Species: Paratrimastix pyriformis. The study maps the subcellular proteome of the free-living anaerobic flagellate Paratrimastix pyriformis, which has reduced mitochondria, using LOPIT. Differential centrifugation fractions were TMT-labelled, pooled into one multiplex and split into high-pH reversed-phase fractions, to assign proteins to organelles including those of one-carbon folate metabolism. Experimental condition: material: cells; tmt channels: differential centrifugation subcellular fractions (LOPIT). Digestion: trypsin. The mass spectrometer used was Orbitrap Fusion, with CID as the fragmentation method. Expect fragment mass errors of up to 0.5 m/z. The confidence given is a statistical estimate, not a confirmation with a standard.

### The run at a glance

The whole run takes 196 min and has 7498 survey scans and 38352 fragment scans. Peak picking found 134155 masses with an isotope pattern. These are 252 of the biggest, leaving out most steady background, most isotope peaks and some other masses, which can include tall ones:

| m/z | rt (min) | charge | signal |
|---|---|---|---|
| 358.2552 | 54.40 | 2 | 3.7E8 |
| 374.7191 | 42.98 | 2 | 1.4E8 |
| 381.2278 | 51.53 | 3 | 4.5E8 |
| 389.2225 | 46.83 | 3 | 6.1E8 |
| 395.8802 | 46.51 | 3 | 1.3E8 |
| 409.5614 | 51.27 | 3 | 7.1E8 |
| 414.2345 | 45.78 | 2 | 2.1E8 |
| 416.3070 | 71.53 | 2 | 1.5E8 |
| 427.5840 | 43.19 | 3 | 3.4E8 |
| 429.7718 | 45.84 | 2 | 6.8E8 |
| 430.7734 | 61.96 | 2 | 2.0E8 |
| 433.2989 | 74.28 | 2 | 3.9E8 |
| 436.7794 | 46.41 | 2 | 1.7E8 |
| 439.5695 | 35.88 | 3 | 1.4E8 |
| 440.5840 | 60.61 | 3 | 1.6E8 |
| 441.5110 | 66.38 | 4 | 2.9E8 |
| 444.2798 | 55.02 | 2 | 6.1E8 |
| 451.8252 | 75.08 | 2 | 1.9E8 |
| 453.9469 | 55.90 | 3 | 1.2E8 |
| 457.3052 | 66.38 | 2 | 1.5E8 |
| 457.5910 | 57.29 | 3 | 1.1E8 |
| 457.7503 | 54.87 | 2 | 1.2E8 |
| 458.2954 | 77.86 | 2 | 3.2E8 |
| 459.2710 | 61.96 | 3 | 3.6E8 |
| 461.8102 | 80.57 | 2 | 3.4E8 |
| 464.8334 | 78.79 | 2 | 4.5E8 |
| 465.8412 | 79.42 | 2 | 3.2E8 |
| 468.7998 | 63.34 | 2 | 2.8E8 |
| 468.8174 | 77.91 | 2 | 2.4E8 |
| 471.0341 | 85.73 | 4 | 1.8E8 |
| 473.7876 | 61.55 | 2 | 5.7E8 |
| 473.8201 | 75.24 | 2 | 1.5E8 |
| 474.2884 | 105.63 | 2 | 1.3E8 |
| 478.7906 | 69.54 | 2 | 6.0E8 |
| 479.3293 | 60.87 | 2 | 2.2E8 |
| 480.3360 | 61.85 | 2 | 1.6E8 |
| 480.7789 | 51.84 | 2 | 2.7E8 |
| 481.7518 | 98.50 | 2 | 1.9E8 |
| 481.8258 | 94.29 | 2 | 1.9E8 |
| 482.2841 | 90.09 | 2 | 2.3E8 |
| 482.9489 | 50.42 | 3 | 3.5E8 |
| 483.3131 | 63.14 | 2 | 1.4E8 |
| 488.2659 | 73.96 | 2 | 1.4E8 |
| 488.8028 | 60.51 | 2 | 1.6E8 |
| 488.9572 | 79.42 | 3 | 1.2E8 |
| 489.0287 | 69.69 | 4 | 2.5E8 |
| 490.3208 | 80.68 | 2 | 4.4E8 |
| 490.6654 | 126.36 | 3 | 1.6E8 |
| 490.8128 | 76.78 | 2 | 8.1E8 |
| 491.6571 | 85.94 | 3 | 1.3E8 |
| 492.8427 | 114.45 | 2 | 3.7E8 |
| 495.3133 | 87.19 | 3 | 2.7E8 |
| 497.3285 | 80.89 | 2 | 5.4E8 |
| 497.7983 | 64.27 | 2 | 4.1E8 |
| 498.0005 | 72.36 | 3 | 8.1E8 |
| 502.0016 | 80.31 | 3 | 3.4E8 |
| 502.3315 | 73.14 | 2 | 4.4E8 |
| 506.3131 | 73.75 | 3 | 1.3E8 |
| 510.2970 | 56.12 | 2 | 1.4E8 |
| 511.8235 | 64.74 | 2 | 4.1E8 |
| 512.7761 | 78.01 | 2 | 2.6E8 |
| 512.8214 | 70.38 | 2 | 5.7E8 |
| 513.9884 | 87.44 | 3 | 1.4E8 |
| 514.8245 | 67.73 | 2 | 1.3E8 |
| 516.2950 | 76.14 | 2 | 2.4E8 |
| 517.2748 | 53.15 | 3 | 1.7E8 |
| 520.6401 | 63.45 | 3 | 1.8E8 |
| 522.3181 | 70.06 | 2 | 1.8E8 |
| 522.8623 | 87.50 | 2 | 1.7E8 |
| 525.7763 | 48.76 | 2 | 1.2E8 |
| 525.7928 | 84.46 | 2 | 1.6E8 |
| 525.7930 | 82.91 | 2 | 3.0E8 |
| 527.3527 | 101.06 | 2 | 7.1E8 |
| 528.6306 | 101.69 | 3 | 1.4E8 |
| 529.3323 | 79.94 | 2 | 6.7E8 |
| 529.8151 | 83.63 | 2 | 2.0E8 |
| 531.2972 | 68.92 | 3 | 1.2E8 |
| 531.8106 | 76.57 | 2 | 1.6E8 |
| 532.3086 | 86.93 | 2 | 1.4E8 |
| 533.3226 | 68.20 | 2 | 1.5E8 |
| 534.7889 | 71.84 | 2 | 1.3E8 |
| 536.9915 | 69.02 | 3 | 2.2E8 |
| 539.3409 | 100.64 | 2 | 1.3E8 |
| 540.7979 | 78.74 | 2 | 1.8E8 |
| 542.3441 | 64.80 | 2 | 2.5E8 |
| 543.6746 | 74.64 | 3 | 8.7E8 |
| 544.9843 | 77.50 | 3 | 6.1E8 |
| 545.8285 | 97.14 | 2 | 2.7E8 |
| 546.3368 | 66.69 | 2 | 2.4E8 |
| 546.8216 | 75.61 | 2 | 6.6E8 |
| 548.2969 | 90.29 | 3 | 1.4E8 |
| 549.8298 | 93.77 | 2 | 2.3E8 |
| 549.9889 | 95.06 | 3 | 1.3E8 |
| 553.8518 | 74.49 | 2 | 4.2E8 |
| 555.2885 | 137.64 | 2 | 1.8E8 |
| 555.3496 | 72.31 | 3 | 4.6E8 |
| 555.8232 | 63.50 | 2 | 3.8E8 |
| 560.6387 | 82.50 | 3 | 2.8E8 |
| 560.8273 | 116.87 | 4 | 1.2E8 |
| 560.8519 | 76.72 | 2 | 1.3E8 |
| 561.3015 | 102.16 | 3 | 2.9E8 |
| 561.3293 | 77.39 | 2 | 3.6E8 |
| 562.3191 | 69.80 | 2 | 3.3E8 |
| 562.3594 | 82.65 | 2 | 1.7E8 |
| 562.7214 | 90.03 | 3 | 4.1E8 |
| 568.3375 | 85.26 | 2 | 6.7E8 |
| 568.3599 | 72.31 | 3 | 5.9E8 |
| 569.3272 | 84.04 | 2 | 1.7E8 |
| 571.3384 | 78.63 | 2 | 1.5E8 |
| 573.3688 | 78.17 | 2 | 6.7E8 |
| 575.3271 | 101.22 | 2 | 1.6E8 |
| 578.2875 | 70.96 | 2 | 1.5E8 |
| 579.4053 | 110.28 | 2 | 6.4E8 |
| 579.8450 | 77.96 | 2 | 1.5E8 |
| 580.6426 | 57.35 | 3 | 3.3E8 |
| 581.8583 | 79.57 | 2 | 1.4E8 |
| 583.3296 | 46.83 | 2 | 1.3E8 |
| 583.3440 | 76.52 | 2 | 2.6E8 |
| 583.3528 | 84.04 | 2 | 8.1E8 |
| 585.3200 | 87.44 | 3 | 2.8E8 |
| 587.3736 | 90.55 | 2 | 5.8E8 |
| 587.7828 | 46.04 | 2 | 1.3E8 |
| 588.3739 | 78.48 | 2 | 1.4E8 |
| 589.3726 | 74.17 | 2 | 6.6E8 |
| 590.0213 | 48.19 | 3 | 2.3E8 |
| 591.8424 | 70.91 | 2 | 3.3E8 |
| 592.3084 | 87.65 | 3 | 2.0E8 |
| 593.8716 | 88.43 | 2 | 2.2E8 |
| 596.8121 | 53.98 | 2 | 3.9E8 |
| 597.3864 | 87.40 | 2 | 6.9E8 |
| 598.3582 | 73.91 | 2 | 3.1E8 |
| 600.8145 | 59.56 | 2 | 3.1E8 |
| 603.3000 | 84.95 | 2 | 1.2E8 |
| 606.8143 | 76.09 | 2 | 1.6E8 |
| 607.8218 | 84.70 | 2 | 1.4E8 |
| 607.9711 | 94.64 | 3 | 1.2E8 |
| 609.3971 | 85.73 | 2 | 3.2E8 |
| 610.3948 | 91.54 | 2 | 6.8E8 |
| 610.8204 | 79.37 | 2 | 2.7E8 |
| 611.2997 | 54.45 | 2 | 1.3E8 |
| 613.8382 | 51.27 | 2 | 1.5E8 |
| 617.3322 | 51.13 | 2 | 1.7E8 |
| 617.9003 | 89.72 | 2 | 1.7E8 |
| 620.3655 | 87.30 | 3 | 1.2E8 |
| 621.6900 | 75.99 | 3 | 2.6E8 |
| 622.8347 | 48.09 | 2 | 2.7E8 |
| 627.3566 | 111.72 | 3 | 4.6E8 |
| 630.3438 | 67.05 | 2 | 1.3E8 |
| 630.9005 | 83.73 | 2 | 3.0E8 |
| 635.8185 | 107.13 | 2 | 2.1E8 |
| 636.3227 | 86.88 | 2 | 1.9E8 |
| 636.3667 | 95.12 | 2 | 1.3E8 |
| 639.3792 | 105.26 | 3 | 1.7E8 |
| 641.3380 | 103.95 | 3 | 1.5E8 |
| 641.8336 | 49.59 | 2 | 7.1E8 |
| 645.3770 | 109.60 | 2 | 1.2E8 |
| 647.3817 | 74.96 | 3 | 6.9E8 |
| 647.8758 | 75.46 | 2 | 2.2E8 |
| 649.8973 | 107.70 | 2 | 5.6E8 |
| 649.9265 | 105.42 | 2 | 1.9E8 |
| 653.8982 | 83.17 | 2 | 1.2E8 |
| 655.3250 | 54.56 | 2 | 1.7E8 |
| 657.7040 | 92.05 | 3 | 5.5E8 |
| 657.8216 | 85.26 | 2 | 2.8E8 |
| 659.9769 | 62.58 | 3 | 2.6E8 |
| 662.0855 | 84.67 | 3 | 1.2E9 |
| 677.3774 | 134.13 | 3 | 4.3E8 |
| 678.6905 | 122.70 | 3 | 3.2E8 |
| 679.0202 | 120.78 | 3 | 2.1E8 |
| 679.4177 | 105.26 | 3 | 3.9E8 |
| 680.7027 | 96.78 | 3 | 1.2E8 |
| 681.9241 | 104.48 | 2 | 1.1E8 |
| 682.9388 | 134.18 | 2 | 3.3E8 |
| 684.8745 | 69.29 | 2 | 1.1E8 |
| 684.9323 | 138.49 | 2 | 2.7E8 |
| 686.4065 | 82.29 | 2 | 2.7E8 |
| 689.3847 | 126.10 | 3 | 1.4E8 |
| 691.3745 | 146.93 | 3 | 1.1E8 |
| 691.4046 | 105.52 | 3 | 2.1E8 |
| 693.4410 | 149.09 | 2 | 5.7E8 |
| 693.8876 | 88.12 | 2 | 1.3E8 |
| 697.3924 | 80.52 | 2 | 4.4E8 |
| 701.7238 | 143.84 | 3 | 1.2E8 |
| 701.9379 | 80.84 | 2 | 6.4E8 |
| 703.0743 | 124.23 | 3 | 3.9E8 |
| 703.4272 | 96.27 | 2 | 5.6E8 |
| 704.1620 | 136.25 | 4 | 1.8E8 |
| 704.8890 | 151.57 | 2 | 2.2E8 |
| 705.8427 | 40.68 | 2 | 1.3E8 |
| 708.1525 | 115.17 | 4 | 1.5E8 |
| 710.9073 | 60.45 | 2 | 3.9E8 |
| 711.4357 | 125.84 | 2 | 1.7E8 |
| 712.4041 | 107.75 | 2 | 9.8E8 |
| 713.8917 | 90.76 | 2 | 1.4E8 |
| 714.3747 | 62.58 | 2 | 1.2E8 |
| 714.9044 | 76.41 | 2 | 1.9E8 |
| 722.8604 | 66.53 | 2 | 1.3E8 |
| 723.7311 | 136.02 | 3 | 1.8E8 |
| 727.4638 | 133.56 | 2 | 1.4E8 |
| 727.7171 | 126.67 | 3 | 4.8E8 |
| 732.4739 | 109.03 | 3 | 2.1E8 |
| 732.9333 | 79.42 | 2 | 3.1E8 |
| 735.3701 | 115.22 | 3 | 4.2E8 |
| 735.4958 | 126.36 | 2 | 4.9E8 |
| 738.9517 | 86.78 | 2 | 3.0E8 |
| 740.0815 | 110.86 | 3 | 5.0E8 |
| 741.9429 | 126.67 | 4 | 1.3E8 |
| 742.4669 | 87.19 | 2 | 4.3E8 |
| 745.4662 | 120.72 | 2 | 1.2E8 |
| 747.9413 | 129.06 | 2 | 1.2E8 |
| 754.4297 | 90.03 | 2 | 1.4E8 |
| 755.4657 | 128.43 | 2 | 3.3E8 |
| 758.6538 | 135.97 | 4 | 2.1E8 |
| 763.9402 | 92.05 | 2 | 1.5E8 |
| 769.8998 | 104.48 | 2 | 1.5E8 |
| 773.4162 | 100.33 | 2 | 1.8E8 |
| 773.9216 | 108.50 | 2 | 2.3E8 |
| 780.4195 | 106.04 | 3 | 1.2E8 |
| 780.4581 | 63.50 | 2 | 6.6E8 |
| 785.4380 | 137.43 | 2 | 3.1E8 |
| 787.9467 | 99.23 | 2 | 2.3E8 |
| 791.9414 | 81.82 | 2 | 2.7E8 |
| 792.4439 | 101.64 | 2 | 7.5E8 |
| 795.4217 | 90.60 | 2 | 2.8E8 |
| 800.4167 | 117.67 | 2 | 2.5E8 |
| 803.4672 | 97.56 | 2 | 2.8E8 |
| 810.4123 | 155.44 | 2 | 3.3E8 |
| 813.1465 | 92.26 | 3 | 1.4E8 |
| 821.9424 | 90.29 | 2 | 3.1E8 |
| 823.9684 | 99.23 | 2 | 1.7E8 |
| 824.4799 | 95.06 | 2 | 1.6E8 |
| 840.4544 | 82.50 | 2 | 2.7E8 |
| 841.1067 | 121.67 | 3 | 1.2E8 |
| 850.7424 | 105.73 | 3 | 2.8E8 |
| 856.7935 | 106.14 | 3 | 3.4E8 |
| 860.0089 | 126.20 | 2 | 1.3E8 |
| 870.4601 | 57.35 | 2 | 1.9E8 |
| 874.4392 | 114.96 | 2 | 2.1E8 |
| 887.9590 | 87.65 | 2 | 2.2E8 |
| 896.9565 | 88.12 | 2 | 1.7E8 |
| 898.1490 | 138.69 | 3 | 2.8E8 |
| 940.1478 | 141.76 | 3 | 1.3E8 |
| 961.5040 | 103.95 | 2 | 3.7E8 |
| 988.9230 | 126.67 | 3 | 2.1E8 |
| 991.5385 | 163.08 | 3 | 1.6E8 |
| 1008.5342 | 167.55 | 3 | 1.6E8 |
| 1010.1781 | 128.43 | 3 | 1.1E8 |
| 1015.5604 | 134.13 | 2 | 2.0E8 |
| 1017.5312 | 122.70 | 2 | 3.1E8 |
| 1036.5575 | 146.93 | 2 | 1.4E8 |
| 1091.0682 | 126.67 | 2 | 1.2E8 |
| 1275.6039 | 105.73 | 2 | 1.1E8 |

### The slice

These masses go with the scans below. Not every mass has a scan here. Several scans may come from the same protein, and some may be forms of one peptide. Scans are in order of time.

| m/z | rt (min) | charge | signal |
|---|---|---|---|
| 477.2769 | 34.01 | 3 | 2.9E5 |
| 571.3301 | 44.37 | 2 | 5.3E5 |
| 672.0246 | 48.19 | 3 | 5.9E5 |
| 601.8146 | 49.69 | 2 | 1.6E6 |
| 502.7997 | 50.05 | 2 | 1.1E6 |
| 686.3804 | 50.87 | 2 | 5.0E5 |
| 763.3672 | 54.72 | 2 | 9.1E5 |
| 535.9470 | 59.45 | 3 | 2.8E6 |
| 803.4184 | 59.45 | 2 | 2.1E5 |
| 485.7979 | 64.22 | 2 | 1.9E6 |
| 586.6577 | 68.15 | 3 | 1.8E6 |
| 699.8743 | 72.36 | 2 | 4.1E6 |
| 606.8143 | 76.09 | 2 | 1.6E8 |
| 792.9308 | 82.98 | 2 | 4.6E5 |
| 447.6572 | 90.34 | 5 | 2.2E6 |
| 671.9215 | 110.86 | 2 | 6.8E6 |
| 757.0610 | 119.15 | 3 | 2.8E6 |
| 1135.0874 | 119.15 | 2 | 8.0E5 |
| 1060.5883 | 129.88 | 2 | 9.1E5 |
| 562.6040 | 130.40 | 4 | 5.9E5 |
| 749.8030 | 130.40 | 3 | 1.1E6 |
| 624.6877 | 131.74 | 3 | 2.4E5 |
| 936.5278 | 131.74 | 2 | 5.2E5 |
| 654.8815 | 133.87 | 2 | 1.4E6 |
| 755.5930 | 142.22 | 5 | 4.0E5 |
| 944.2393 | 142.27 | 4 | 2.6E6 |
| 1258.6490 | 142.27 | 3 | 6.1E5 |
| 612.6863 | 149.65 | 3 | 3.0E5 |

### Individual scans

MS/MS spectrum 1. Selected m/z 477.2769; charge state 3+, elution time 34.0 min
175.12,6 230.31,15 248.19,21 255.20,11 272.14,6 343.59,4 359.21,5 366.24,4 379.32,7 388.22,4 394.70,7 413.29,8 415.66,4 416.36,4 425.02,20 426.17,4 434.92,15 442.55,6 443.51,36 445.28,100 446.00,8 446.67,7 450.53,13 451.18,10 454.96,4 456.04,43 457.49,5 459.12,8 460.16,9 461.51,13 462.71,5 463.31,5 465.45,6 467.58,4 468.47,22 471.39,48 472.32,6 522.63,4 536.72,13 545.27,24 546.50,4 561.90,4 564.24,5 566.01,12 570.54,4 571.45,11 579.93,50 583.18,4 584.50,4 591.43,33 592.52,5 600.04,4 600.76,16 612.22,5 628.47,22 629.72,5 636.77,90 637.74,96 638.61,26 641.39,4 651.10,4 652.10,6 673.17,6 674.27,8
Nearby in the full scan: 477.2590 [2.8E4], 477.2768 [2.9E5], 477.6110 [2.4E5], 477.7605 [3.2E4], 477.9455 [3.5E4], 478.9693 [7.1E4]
Fragment annotation: 175.12 y1 +R, 272.14 y2 +P, 443.51 y6++, 536.72 y8++ +GE, 359.21 b1 +(tmt)-E, 416.36 b2 +G, 545.27 b3 +E, 579.93 b7++, 628.47 b8++ +P, 255.20 y2-NH3, 388.22 a2, 471.39 p-H2O+++
Peptide: (tmt)-EGEQAGK(tmt)PR - probable, 85% or other - outside chance, 15%
From: RanBD1 domain-containing protein (PAPYR_7773, A0ABQ8UEI1)

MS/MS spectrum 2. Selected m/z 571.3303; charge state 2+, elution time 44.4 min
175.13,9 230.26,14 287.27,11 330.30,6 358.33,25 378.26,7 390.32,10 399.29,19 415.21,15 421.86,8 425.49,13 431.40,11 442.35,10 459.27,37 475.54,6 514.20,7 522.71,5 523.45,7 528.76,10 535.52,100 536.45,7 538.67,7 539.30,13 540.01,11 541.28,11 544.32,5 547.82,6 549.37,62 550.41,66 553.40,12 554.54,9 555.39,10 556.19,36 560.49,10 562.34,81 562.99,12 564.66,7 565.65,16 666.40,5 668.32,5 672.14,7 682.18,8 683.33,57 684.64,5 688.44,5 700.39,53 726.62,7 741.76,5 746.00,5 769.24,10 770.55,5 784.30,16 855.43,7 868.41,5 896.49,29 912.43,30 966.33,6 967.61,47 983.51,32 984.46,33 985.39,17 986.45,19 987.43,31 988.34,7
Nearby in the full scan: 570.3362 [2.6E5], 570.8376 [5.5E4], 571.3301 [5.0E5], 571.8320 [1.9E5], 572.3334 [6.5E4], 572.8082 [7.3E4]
Fragment annotation: 175.13 y1 +R, 442.35 y4 +PVA, 683.33 y7 +PGS, 784.30 y8 +T, 855.43 y9 +A, 287.27 b1 +(tmt)-G, 358.33 b2 +A, 459.27 b3 +T, 556.19 b4 +P, 700.39 b6 +GS, 896.49 b8 +PV, 967.61 b9 +A, 666.40 y7-NH3, 330.30 a2, 431.40 a3, 868.41 a8, 562.34 p-H2O++
Peptide: (tmt)-GATPGSPVAR - secure, 99%
From: Serine/threonine-protein kinase CTR1 (PAPYR_5854, A0ABQ8UP09)

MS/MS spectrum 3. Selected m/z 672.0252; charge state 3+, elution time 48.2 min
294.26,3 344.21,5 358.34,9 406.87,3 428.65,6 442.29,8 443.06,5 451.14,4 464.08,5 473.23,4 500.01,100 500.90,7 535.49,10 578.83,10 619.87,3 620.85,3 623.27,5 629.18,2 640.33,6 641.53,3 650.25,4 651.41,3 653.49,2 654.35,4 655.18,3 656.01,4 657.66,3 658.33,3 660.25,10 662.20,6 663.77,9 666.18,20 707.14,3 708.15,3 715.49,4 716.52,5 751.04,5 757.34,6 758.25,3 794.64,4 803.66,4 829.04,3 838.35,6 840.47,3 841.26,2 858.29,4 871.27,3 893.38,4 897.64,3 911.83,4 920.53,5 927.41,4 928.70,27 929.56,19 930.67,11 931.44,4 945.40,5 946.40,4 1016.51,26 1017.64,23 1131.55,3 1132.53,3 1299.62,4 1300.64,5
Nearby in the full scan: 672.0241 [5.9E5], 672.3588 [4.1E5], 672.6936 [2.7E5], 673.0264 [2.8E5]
Fragment annotation: 757.34 y7, 858.29 y8 +T, 945.40 y9 +S, 473.23 y9++, 1016.51 y10 +A, 1131.55 y11 +D, 1299.62 y13 +PA, 650.25 y13++, 715.49 b2 +(tmt)-K(tmt)Q, 358.34 b2++, 442.29 b4++ +PA, 500.01 b5++ +D, 535.49 b6++ +A, 578.83 b7++ +S, 716.52 b10++ +TSS, 803.66 b12++ +SS, 920.53 b14++ +SF, 663.77 b9-H2O++, 666.18 p-H2O+++, 758.25 y7 13C
Peptide: (tmt)-K(tmt)QPADASTSSSSSFR - secure, 99%
From: Serine/threonine-protein kinase CTR1 (PAPYR_5854, A0ABQ8UP09)

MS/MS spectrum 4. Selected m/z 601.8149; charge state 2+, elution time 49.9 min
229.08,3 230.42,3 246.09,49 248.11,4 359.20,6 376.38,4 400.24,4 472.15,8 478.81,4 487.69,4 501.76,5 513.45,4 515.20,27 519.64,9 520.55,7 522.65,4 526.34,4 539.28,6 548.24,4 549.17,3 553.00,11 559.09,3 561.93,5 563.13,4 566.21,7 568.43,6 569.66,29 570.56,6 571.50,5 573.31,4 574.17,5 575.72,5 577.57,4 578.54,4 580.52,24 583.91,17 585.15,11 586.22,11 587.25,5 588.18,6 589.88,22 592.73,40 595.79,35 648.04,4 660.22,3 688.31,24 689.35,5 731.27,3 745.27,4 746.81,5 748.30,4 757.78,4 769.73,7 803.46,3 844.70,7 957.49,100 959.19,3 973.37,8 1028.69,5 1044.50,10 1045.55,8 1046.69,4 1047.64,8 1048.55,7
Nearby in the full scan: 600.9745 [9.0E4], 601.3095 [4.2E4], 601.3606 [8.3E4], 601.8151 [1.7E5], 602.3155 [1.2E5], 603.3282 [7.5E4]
Fragment annotation: 246.09 y2 +AR, 515.20 y5 +GPD, 731.27 y7 +SE, 359.20 b1 +(tmt)-E, 688.31 b4 +LSE, 745.27 b5 +G, 957.49 b7 +PD, 229.08 y2-NH3, 592.73 p-H2O++, 689.35 b4 13C
Peptide: (tmt)-ELSEGPDAR - secure, 99%
From: Thioredoxin domain-containing protein (PAPYR_6797, A0ABQ8UEE6)

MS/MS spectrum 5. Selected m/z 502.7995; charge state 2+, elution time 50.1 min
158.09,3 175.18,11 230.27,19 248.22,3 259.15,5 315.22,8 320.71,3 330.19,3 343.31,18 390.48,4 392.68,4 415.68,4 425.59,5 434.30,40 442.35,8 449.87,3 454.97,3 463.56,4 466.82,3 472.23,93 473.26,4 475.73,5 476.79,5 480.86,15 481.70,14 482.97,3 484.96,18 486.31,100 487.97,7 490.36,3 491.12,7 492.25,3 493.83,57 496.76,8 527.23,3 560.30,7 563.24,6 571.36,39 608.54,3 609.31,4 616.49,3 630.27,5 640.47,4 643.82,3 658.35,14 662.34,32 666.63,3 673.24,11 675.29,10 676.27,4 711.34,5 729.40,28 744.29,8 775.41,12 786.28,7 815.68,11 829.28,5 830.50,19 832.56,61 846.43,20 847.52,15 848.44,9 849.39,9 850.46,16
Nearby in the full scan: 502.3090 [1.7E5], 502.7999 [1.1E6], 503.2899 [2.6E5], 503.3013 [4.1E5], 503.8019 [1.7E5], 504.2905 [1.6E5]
Fragment annotation: 175.18 y1 +R, 434.30 y4 +SAT, 563.24 y5 +E, 662.34 y6 +V, 343.31 b1 +(tmt)-I, 442.35 b2 +V, 571.36 b3 +E, 658.35 b4 +S, 729.40 b5 +A, 830.50 b6 +T, 158.09 y1-NH3, 259.15 y2-NH3, 330.19 y3-NH3, 640.47 b4-H2O, 711.34 b5-H2O, 315.22 a1, 493.83 p-H2O++
Peptide: (tmt)-IVESATR - secure, 99%
From: Xenotropic and polytropic retrovirus receptor 1 (PAPYR_2052, A0ABQ8UTS3)

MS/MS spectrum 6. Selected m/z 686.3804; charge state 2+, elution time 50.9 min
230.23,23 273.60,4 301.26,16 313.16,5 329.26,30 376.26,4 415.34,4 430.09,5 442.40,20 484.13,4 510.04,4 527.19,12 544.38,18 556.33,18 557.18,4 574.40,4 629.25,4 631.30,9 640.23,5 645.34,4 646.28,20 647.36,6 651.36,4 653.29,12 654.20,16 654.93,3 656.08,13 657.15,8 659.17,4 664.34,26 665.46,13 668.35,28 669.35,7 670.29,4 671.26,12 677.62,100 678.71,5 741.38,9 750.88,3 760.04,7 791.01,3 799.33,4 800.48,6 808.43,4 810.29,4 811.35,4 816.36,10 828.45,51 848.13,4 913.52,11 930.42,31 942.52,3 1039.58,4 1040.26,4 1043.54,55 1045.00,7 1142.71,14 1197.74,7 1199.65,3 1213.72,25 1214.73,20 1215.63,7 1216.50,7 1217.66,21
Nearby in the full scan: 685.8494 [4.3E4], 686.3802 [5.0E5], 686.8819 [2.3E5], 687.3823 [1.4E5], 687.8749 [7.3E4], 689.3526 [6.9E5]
Fragment annotation: 544.38 y5, 631.30 y6 +S, 816.36 y8 +QG, 930.42 y9 +N, 1043.54 y10 +L, 329.26 b1 +(tmt)-V, 442.40 b2 +L, 556.33 b3 +N, 741.38 b5 +QG, 828.45 b6 +S, 1039.58 b8 +PN, 1197.74 b10 +TG, 527.19 y5-NH3, 671.26 y7-NH3, 799.33 y8-NH3, 301.26 a1, 800.48 a6, 677.62 p-H2O++, 557.18 b3 13C
Peptide: (tmt)-VLNQGSPNTGR - secure, 99%
From: Serine/threonine-protein kinase CTR1 (PAPYR_5854, A0ABQ8UP09)

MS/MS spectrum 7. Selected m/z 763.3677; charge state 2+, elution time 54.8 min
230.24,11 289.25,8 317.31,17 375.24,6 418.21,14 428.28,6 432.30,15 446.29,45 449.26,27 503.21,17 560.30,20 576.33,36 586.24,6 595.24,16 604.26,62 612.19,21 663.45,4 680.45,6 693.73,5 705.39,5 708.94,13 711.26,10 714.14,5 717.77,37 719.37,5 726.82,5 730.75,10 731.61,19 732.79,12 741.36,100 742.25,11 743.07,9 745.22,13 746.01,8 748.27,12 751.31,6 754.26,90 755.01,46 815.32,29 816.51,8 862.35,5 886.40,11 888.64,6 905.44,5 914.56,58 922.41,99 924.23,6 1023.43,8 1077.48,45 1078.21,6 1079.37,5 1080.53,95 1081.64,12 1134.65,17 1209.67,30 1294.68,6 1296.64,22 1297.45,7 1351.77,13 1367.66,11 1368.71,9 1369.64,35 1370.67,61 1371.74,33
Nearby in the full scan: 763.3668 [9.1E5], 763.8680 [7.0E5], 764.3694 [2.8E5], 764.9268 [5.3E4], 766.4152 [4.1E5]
Fragment annotation: 449.26 y4, 612.19 y5 +Y, 711.26 y6 +V, 922.41 y8 +PN, 1023.43 y9 +T, 1080.53 y10 +G, 1209.67 y11 +E, 317.31 b1 +(tmt)-S, 446.29 b2 +E, 503.21 b3 +G, 604.26 b4 +T, 815.32 b6 +PN, 914.56 b7 +V, 1077.48 b8 +Y, 1134.65 b9 +G, 1294.68 b10 +C(cam), 1351.77 b11 +G, 375.24 y3-NH3, 432.30 y4-NH3, 595.24 y5-NH3, 905.44 y8-NH3, 428.28 b2-H2O, 586.24 b4-H2O, 289.25 a1, 418.21 a2, 576.33 a4, 754.26 p-H2O++, 816.51 b6 13C, 1081.64 y10 13C
Peptide: (tmt)-SEGTPNVYGC(cam)GR - secure, 99%
From: Uncharacterized protein (PAPYR_507, A0ABQ8UTT2)

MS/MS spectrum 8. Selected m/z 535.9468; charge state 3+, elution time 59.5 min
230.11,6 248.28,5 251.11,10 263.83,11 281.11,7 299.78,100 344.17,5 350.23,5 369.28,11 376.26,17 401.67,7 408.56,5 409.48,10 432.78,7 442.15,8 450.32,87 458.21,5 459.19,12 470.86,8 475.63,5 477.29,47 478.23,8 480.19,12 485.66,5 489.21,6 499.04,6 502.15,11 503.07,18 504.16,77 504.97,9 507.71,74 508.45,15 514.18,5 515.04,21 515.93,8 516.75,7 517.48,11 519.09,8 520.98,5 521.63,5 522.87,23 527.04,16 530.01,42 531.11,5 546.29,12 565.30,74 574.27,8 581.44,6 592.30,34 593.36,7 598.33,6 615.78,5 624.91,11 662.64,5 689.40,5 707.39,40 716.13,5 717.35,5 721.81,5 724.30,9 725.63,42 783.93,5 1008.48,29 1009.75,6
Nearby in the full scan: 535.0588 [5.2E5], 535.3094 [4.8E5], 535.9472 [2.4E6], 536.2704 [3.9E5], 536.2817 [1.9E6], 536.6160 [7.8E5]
Fragment annotation: 376.26 y1 +K(tmt), 477.29 y2 +T, 592.30 y3 +D, 707.39 y4 +D, 1008.48 y6 +WD, 598.33 b3 +(tmt)-RPD, 299.78 b3++, 450.32 b5++ +WD, 507.71 b6++ +D, 565.30 b7++ +D, 615.78 b8++ +T, 574.27 y3-H2O, 689.40 y4-H2O, 530.01 p-H2O+++, 478.23 y2 13C, 593.36 y3 13C
Peptide: (tmt)-RPDWDDDTK(tmt) - secure, 99%
From: Thioredoxin domain-containing protein (PAPYR_6797, A0ABQ8UEE6)

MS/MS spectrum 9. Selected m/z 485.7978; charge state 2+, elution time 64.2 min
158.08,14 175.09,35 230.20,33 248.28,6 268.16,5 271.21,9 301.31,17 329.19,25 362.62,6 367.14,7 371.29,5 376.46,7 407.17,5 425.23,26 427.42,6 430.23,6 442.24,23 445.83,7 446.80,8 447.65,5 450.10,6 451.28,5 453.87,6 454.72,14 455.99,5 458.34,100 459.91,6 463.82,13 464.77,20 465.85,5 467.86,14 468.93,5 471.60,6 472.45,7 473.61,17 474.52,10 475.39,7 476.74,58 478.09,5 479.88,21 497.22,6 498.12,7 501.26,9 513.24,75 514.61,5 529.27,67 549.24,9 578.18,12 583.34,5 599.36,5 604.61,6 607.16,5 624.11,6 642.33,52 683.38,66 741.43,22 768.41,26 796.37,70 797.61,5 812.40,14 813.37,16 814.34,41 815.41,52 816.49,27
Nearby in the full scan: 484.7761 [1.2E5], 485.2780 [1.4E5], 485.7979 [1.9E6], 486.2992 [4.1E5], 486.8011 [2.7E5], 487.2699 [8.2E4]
Fragment annotation: 175.09 y1 +R, 442.24 y4 +PGL, 513.24 y5 +A, 642.33 y6 +E, 329.19 b1 +(tmt)-V, 458.34 b2 +E, 529.27 b3 +A, 683.38 b5 +PG, 796.37 b6 +L, 158.08 y1-NH3, 271.21 y2-NH3, 425.23 y4-NH3, 301.31 a1, 430.23 a2, 501.26 a3, 768.41 a6, 476.74 p-H2O++
Peptide: (tmt)-VEAPGLR - favoured, 75% or other - outside chance, 25%
From: Uncharacterized protein (PAPYR_507, A0ABQ8UTT2), if the peptide is right

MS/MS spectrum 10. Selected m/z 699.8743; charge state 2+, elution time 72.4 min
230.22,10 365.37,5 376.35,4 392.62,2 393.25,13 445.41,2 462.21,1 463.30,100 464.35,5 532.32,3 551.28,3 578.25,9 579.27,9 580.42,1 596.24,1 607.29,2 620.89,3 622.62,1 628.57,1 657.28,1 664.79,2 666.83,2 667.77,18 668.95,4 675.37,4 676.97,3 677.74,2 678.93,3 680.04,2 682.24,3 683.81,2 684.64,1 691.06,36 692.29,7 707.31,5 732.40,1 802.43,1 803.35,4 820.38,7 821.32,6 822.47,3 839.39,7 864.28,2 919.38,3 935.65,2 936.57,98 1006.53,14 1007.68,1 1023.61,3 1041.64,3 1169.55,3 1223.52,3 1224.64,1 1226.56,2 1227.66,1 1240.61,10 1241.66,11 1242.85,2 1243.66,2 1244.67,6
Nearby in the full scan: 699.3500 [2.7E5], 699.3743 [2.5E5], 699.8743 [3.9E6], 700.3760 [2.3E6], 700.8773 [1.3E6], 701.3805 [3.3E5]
Fragment annotation: 376.35 y1 +K(tmt), 463.30 y2 +S, 578.25 y3 +N(deam), 820.38 y5 +QN, 1006.53 y6 +W, 393.25 b1 +(tmt)-Y, 579.27 b2 +W, 707.31 b3 +Q, 936.57 b5 +NN(deam), 675.37 y4-NH3, 919.38 b5-NH3, 551.28 a2, 691.06 p-H2O++, 464.35 y2 13C, 580.42 b2 13C, 1007.68 y6 13C
Peptide: (tmt)-YWQNN(deam)SK(tmt) - secure, 99%
From: EXPERA domain-containing protein (PAPYR_5629, A0ABQ8UPM5)

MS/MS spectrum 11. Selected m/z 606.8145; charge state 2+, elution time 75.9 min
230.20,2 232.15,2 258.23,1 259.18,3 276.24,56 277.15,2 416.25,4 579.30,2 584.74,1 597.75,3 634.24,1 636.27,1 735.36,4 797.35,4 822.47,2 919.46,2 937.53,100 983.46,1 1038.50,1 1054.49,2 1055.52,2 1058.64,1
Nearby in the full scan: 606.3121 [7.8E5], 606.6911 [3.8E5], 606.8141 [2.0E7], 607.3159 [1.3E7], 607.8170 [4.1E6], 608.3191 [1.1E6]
Fragment annotation: 276.24 y2 +TR, 797.35 y7, 416.25 b1 +(tmt)-W, 579.30 b2 +Y, 735.36 b4 +GV, 822.47 b5 +S, 937.53 b6 +D, 1038.50 b7 +T, 259.18 y2-NH3, 919.46 b6-H2O, 597.75 p-H2O++
Peptide: (tmt)-WYGVSDTR - secure, 99%
From: EXPERA domain-containing protein (PAPYR_5629, A0ABQ8UPM5)

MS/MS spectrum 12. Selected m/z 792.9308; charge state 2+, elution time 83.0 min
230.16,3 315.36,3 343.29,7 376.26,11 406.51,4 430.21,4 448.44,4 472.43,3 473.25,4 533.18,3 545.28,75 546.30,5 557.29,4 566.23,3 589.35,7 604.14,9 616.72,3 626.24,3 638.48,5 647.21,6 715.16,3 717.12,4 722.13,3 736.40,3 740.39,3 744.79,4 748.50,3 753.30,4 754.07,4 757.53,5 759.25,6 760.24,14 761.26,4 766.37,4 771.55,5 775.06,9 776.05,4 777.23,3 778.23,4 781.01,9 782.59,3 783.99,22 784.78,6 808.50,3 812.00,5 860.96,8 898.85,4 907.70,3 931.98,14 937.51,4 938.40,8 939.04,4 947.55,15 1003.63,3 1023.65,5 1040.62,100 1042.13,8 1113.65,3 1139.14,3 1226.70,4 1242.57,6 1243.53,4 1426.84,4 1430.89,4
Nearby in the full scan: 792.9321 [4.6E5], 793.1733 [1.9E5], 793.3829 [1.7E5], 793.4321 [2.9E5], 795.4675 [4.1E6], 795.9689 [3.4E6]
Fragment annotation: 1040.62 y9, 1242.57 y11 +SD, 343.29 b1 +(tmt)-I, 430.21 b2 +S, 545.28 b3 +D, 1113.65 b8, 1226.70 b9 +L, 315.36 a1, 783.99 p-H2O++, 546.30 b3 13C, 1243.53 y11 13C
Peptide: (tmt)-ISDPNNNELLAR - secure, 99%
From: EXPERA domain-containing protein (PAPYR_5629, A0ABQ8UPM5)

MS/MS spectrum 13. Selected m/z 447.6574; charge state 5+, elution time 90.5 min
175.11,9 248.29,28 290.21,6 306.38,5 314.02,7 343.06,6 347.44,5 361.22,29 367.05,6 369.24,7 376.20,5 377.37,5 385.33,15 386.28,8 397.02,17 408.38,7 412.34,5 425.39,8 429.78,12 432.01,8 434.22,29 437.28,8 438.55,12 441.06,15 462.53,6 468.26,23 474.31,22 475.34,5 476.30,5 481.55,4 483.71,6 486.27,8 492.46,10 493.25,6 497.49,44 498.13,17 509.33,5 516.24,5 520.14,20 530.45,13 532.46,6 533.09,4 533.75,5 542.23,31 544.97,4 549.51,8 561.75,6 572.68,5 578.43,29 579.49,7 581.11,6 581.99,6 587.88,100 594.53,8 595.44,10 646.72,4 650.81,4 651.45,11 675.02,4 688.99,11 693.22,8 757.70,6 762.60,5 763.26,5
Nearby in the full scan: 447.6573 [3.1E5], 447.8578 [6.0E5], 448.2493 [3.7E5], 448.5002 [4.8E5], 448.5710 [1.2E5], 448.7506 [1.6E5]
Fragment annotation: -
Peptide: not identified

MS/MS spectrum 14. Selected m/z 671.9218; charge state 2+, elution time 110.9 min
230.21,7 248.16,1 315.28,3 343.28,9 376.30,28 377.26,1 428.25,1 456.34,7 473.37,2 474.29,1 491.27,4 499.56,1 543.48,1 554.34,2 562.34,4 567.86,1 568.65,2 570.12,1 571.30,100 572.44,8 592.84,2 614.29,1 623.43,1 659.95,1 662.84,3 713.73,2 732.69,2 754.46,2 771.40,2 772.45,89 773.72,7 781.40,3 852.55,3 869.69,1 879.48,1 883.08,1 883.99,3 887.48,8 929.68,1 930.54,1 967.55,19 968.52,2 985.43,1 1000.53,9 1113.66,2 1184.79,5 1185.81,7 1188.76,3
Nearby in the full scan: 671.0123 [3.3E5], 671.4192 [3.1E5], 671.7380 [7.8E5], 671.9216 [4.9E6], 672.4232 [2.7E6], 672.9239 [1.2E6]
Fragment annotation: 376.30 y1 +K(tmt), 491.27 y2 +D, 562.34 y3 +A, 772.45 y5 +PI, 887.48 y6 +D, 1000.53 y7 +L, 343.28 b1 +(tmt)-L, 456.34 b2 +L, 571.30 b3 +D, 781.40 b5 +PI, 852.55 b6 +A, 967.55 b7 +D, 554.34 b3-NH3, 315.28 a1, 662.84 p-H2O++, 377.26 y1 13C, 572.44 b3 13C, 968.52 b7 13C
Peptide: (tmt)-LLDPIADK(tmt) - secure, 99%
From: CDP-diacylglycerol--glycerol-3-phosphate 3-phosphatidyltransferase (PAPYR_968, A0ABQ8UU33)

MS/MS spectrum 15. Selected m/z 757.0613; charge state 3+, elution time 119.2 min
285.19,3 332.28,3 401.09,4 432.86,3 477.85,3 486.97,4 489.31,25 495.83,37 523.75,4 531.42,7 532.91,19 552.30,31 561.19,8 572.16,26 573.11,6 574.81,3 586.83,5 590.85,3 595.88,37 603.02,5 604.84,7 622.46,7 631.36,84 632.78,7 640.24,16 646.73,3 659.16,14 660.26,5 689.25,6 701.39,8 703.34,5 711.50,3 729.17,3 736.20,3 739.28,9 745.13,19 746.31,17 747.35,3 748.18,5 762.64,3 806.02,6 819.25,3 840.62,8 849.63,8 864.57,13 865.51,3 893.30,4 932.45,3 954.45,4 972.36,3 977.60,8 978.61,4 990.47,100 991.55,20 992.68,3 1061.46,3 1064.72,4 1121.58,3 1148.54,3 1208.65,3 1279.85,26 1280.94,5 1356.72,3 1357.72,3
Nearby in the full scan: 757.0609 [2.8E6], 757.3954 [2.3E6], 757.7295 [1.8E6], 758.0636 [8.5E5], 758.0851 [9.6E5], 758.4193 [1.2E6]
Fragment annotation: 572.16 y5, 659.16 y6 +S, 893.30 y8 +FS, 990.47 y9 +P, 495.83 y9++, 1061.46 y10 +A, 1148.54 y11 +S, 574.81 y11++, 646.73 y13++ +SG, 703.34 y14++ +L, 701.39 b5, 864.57 b6 +Y, 977.60 b7 +L, 489.31 b7++, 1064.72 b8 +S, 532.91 b8++, 1121.58 b9 +G, 1208.65 b10 +S, 604.84 b10++, 1279.85 b11 +A, 640.24 b11++, 762.64 b13++ +PF, 806.02 b14++ +S, 849.63 b15++ +S, 595.88 b10-H2O++, 631.36 b11-H2O++, 840.62 b15-H2O++, 573.11 y5 13C, 660.26 y6 13C, 865.51 b6 13C, 978.61 b7 13C, 991.55 y9 13C, 1280.94 b11 13C
Peptide: (tmt)-ISTGLYLSGSAPFSSPGNER - secure, 99%
From: Uncharacterized protein (PAPYR_1066, A0ABQ8UTG9)

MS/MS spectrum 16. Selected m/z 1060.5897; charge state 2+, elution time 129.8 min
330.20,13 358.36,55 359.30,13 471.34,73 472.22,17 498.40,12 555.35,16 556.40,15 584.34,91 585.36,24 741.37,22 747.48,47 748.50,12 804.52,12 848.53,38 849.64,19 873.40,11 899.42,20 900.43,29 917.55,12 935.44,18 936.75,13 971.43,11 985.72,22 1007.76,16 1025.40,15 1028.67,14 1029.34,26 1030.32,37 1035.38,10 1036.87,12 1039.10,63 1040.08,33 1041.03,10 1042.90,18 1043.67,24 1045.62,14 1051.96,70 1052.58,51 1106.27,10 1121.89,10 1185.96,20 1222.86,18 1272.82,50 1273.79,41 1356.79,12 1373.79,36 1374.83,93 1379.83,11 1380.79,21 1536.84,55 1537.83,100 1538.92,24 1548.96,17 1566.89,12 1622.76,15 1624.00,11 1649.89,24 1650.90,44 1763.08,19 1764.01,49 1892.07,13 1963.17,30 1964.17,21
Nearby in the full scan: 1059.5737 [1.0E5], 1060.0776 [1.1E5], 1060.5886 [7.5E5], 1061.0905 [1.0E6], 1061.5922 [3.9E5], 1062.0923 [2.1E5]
Fragment annotation: 498.40 y4, 555.35 y5 +G, 741.37 y6 +W, 899.42 y8 +GT, 1272.82 y12, 1373.79 y13 +T, 1536.84 y14 +Y, 1649.89 y15 +L, 1763.08 y16 +L, 358.36 b1 +(tmt)-Q, 471.34 b2 +L, 584.34 b3 +L, 747.48 b4 +Y, 848.53 b5 +T, 935.44 b6 +S, 1379.83 b11, 1622.76 b13 +WG, 1356.79 y13-NH3, 917.55 b6-H2O, 1045.62 b7-H2O, 330.20 a1, 1051.96 p-H2O++, 359.30 b1 13C, 472.22 b2 13C, 585.36 b3 13C, 748.50 b4 13C, 849.64 b5 13C, 1273.79 y12 13C
Peptide: (tmt)-QLLYTSQGTGTWGPLLR - secure, 99%
From: Integral membrane protein (PAPYR_7005, A0ABQ8UE34)

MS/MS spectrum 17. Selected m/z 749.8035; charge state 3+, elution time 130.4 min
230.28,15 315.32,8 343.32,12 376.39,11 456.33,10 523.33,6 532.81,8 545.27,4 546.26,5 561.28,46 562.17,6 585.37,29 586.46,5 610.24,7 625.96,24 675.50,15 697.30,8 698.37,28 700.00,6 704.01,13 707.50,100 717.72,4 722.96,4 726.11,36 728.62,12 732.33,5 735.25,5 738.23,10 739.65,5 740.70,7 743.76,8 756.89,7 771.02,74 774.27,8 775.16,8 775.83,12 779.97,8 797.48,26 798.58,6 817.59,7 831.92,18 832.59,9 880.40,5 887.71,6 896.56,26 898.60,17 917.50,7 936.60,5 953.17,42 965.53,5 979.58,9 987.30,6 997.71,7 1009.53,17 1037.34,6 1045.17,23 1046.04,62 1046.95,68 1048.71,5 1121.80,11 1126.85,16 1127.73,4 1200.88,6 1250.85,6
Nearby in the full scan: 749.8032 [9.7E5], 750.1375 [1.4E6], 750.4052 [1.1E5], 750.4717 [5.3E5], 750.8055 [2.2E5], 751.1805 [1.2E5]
Fragment annotation: 376.39 y1 +K(tmt), 523.33 y2 +F, 610.24 y3 +S, 707.50 y4 +P, 1121.80 y6 +GK(tmt), 561.28 y6++, 1250.85 y7 +E, 625.96 y7++, 675.50 y8++ +V, 726.11 y9++ +T, 775.83 y10++ +V, 831.92 y11++ +L, 896.56 y12++ +E, 953.17 y13++ +L, 343.32 b1 +(tmt)-L, 456.33 b2 +L, 585.37 b3 +E, 698.37 b4 +L, 797.48 b5 +V, 898.60 b6 +T, 997.71 b7 +V, 1126.85 b8 +E, 771.02 b10++ +GK(tmt), 936.60 b13++ +PSF, 887.71 y12-H2O++, 315.32 a1, 586.46 b3 13C, 798.58 b5 13C, 1127.73 b8 13C
Peptide: (tmt)-LLELVTVEGK(tmt)PSFK(tmt) - secure, 99%
From: RanBD1 domain-containing protein (PAPYR_7773, A0ABQ8UEI1)

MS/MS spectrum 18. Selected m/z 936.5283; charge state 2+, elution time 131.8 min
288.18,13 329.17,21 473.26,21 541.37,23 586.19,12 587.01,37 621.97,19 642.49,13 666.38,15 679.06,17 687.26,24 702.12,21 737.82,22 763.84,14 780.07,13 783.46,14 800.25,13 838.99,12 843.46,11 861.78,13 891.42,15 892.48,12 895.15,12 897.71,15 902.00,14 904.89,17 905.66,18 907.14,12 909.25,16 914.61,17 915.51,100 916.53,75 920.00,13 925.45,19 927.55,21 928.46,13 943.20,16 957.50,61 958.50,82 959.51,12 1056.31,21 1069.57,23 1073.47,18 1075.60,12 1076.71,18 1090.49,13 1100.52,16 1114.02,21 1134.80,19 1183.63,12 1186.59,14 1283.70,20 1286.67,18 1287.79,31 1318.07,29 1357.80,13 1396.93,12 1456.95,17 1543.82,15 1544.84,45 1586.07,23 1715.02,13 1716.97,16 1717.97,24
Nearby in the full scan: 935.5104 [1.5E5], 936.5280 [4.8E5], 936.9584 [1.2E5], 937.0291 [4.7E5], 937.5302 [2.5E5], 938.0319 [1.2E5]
Fragment annotation: 288.18 y2 +LR, 957.50 y8, 1286.67 y11 +TID, 1543.82 y14 +SGL, 329.17 b1 +(tmt)-V, 473.26 b3 +SG, 687.26 b5 +LT, 915.51 b7 +ID, 1075.60 b8 +C(cam), 927.55 p-H2O++, 916.53 b7 13C
Peptide: (tmt)-VSGLTIDC(cam)PALVELR - secure, 99%
From: Uncharacterized protein (PAPYR_507, A0ABQ8UTT2)

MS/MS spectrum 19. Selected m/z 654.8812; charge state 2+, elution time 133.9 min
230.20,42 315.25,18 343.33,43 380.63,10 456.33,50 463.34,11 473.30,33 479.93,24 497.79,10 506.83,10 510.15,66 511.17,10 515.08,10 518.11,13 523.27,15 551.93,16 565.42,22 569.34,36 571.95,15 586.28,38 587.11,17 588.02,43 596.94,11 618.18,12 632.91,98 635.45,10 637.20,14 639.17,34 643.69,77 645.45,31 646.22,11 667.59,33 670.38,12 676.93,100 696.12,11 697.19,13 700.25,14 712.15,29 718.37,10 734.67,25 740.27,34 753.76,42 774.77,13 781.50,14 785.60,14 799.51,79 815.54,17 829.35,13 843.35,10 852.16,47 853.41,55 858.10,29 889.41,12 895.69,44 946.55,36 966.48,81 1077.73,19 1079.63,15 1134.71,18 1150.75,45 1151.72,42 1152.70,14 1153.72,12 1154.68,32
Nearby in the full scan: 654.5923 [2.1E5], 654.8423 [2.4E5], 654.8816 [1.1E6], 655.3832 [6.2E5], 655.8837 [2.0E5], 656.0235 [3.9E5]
Fragment annotation: 510.15 y4, 639.17 y5 +E, 740.27 y6 +T, 853.41 y7 +I, 966.48 y8 +I, 343.33 b1 +(tmt)-L, 456.33 b2 +I, 569.34 b3 +I, 670.38 b4 +T, 799.51 b5 +E, 946.55 b6 +F, 1077.73 b7 +M, 1134.71 b8 +G, 781.50 b5-H2O, 315.25 a1, 511.17 y4 13C
Peptide: (tmt)-LIITEFMGR - secure, 99%
From: Serine/threonine-protein kinase CTR1 (PAPYR_5854, A0ABQ8UP09)

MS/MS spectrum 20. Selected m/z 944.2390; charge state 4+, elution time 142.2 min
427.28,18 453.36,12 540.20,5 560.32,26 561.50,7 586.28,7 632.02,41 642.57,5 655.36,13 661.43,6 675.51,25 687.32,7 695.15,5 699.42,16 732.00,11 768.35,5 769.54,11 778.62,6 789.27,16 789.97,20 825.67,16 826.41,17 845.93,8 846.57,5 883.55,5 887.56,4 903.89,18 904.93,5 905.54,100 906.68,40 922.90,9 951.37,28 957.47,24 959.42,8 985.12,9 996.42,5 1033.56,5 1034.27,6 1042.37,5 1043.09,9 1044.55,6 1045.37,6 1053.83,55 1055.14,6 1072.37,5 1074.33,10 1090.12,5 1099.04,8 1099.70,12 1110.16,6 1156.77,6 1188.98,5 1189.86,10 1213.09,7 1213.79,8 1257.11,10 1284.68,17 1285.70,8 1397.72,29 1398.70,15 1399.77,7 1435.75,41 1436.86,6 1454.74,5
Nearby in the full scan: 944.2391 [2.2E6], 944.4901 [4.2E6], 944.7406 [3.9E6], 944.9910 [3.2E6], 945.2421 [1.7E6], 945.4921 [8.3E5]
Fragment annotation: 560.32 y3 +PSK(tmt), 661.43 y4 +T, 905.54 y6 +PF, 453.36 y6++, 632.02 y7++ +K(tmt), 675.51 y8++ +S, 732.00 y9++ +I, 903.89 y12++ +DID, 1053.83 y15++ +NDA, 1110.16 y16++ +I, 959.42 b8, 1074.33 b9 +D, 586.28 b10++ +P, 1284.68 b11 +L, 1397.72 b12 +L, 699.42 b12++, 1454.74 b13 +G, 778.62 b14++ +T, 985.12 b18++, 1213.09 b22++, 957.47 b24+++ +SK(tmt), 887.56 y6-H2O, 1090.12 b20-H2O++, 561.50 y3 13C, 906.68 y6 13C, 1285.70 b11 13C, 1398.70 b12 13C
Peptide: (ac)-MDSSNPERDPLLGTINDADIDISK(tmt)PFTPSK(tmt) - secure, 99%
From: Transmembrane protein (PAPYR_4198, A0ABQ8UMV9)

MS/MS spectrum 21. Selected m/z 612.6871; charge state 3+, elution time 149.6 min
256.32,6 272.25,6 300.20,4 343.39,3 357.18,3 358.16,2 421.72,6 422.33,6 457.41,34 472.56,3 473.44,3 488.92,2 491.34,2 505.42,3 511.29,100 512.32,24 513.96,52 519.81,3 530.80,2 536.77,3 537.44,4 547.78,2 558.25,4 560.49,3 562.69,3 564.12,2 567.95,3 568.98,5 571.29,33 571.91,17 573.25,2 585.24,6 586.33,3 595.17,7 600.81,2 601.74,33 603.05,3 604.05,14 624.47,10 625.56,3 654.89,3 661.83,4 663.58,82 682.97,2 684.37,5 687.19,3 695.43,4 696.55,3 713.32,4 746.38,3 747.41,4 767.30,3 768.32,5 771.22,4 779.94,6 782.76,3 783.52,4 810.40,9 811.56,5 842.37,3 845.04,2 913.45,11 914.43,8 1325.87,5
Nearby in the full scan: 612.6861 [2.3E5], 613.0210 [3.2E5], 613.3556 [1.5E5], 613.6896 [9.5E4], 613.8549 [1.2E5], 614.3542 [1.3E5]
Fragment annotation: 272.25 y2 +PR, 343.39 y3 +A, 511.29 y5 +PA, 624.47 y6 +L, 810.40 y8 +DA, 682.97 y13++, 585.24 b3 +(tmt)-ELL, 713.32 b4 +Q, 842.37 b5 +E, 913.45 b6 +A, 457.41 b6++, 513.96 b7++ +L, 571.29 b8++ +D, 1325.87 b10 +AL, 663.58 b10++, 747.41 b12++ +PA, 512.32 y5 13C, 625.56 y6 13C, 811.56 y8 13C, 914.43 b6 13C
Peptide: (tmt)-ELLQEALDALPAAPR - secure, 99%
From: Uncharacterized protein (PAPYR_2643, A0ABQ8US62)

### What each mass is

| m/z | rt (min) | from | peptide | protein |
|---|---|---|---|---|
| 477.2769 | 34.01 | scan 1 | (tmt)-EGEQAGK(tmt)PR | RanBD1 domain-containing protein (A0ABQ8UEI1) |
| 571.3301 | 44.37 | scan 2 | (tmt)-GATPGSPVAR | Serine/threonine-protein kinase CTR1 (A0ABQ8UP09) |
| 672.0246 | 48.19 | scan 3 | (tmt)-K(tmt)QPADASTSSSSSFR | Serine/threonine-protein kinase CTR1 (A0ABQ8UP09) |
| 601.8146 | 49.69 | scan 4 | (tmt)-ELSEGPDAR | Thioredoxin domain-containing protein (A0ABQ8UEE6) |
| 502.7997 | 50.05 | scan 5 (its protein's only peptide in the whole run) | (tmt)-IVESATR | Xenotropic and polytropic retrovirus receptor 1 (A0ABQ8UTS3) (rests on one peptide) |
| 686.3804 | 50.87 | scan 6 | (tmt)-VLNQGSPNTGR | Serine/threonine-protein kinase CTR1 (A0ABQ8UP09) |
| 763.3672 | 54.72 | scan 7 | (tmt)-SEGTPNVYGC(cam)GR | Uncharacterized protein (A0ABQ8UTT2) |
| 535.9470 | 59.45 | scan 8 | (tmt)-RPDWDDDTK(tmt) | Thioredoxin domain-containing protein (A0ABQ8UEE6) |
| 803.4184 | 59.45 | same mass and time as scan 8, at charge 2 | (tmt)-RPDWDDDTK(tmt) | Thioredoxin domain-containing protein (A0ABQ8UEE6) |
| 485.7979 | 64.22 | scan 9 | (tmt)-VEAPGLR (uncertain) | Uncharacterized protein (A0ABQ8UTT2), if the peptide is right |
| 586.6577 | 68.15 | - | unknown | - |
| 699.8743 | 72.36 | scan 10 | (tmt)-YWQNN(deam)SK(tmt) | EXPERA domain-containing protein (A0ABQ8UPM5) |
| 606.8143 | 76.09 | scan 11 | (tmt)-WYGVSDTR | EXPERA domain-containing protein (A0ABQ8UPM5) |
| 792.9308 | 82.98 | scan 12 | (tmt)-ISDPNNNELLAR | EXPERA domain-containing protein (A0ABQ8UPM5) |
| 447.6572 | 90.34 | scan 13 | unknown | - |
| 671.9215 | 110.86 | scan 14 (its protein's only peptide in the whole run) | (tmt)-LLDPIADK(tmt) | CDP-diacylglycerol--glycerol-3-phosphate 3-phosphatidyltransferase (A0ABQ8UU33) (rests on one peptide) |
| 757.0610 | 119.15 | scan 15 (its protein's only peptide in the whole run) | (tmt)-ISTGLYLSGSAPFSSPGNER | Uncharacterized protein (A0ABQ8UTG9) (rests on one peptide) |
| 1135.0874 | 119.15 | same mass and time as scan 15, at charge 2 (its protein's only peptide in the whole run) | (tmt)-ISTGLYLSGSAPFSSPGNER | Uncharacterized protein (A0ABQ8UTG9) (rests on one peptide) |
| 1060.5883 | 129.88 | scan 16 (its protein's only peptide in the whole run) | (tmt)-QLLYTSQGTGTWGPLLR | Integral membrane protein (A0ABQ8UE34) (rests on one peptide) |
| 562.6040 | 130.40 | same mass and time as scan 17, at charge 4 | (tmt)-LLELVTVEGK(tmt)PSFK(tmt) | RanBD1 domain-containing protein (A0ABQ8UEI1) |
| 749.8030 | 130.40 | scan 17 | (tmt)-LLELVTVEGK(tmt)PSFK(tmt) | RanBD1 domain-containing protein (A0ABQ8UEI1) |
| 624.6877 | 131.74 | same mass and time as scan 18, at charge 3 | (tmt)-VSGLTIDC(cam)PALVELR | Uncharacterized protein (A0ABQ8UTT2) |
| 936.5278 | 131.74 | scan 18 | (tmt)-VSGLTIDC(cam)PALVELR | Uncharacterized protein (A0ABQ8UTT2) |
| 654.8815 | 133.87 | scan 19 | (tmt)-LIITEFMGR | Serine/threonine-protein kinase CTR1 (A0ABQ8UP09) |
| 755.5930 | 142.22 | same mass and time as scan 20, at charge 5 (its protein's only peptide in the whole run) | (ac)-MDSSNPERDPLLGTINDADIDISK(tmt)PFTPSK(tmt) | Transmembrane protein (A0ABQ8UMV9) (rests on one peptide) |
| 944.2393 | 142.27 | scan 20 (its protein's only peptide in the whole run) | (ac)-MDSSNPERDPLLGTINDADIDISK(tmt)PFTPSK(tmt) | Transmembrane protein (A0ABQ8UMV9) (rests on one peptide) |
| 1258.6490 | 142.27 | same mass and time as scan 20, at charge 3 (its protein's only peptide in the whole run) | (ac)-MDSSNPERDPLLGTINDADIDISK(tmt)PFTPSK(tmt) | Transmembrane protein (A0ABQ8UMV9) (rests on one peptide) |
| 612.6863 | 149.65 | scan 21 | (tmt)-ELLQEALDALPAAPR | Uncharacterized protein (A0ABQ8US62) |

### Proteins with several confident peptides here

- Scans 1 and 17: 2 peptides of RanBD1 domain-containing protein (PAPYR_7773, A0ABQ8UEI1). These scans cover residues 330-343 and 359-367 of its 474 residues.
- Scans 2, 3, 6 and 19: 4 peptides of Serine/threonine-protein kinase CTR1 (PAPYR_5854, A0ABQ8UP09). These scans cover residues 897-907, 2225-2234, 2447-2455 and 2659-2673 of its 2691 residues.
- Scans 4 and 8: 2 peptides of Thioredoxin domain-containing protein (PAPYR_6797, A0ABQ8UEE6). These scans cover residues 58-66 and 106-114 of its 146 residues.
- Scans 7 and 18: 2 peptides of Uncharacterized protein (PAPYR_507, A0ABQ8UTT2). These scans cover residues 70-81 and 351-365 of its 736 residues. Scan 9 may belong here too.
- Scans 10, 11 and 12: 3 peptides of EXPERA domain-containing protein (PAPYR_5629, A0ABQ8UPM5). These scans cover residues 141-147, 149-160 and 164-171 of its 297 residues.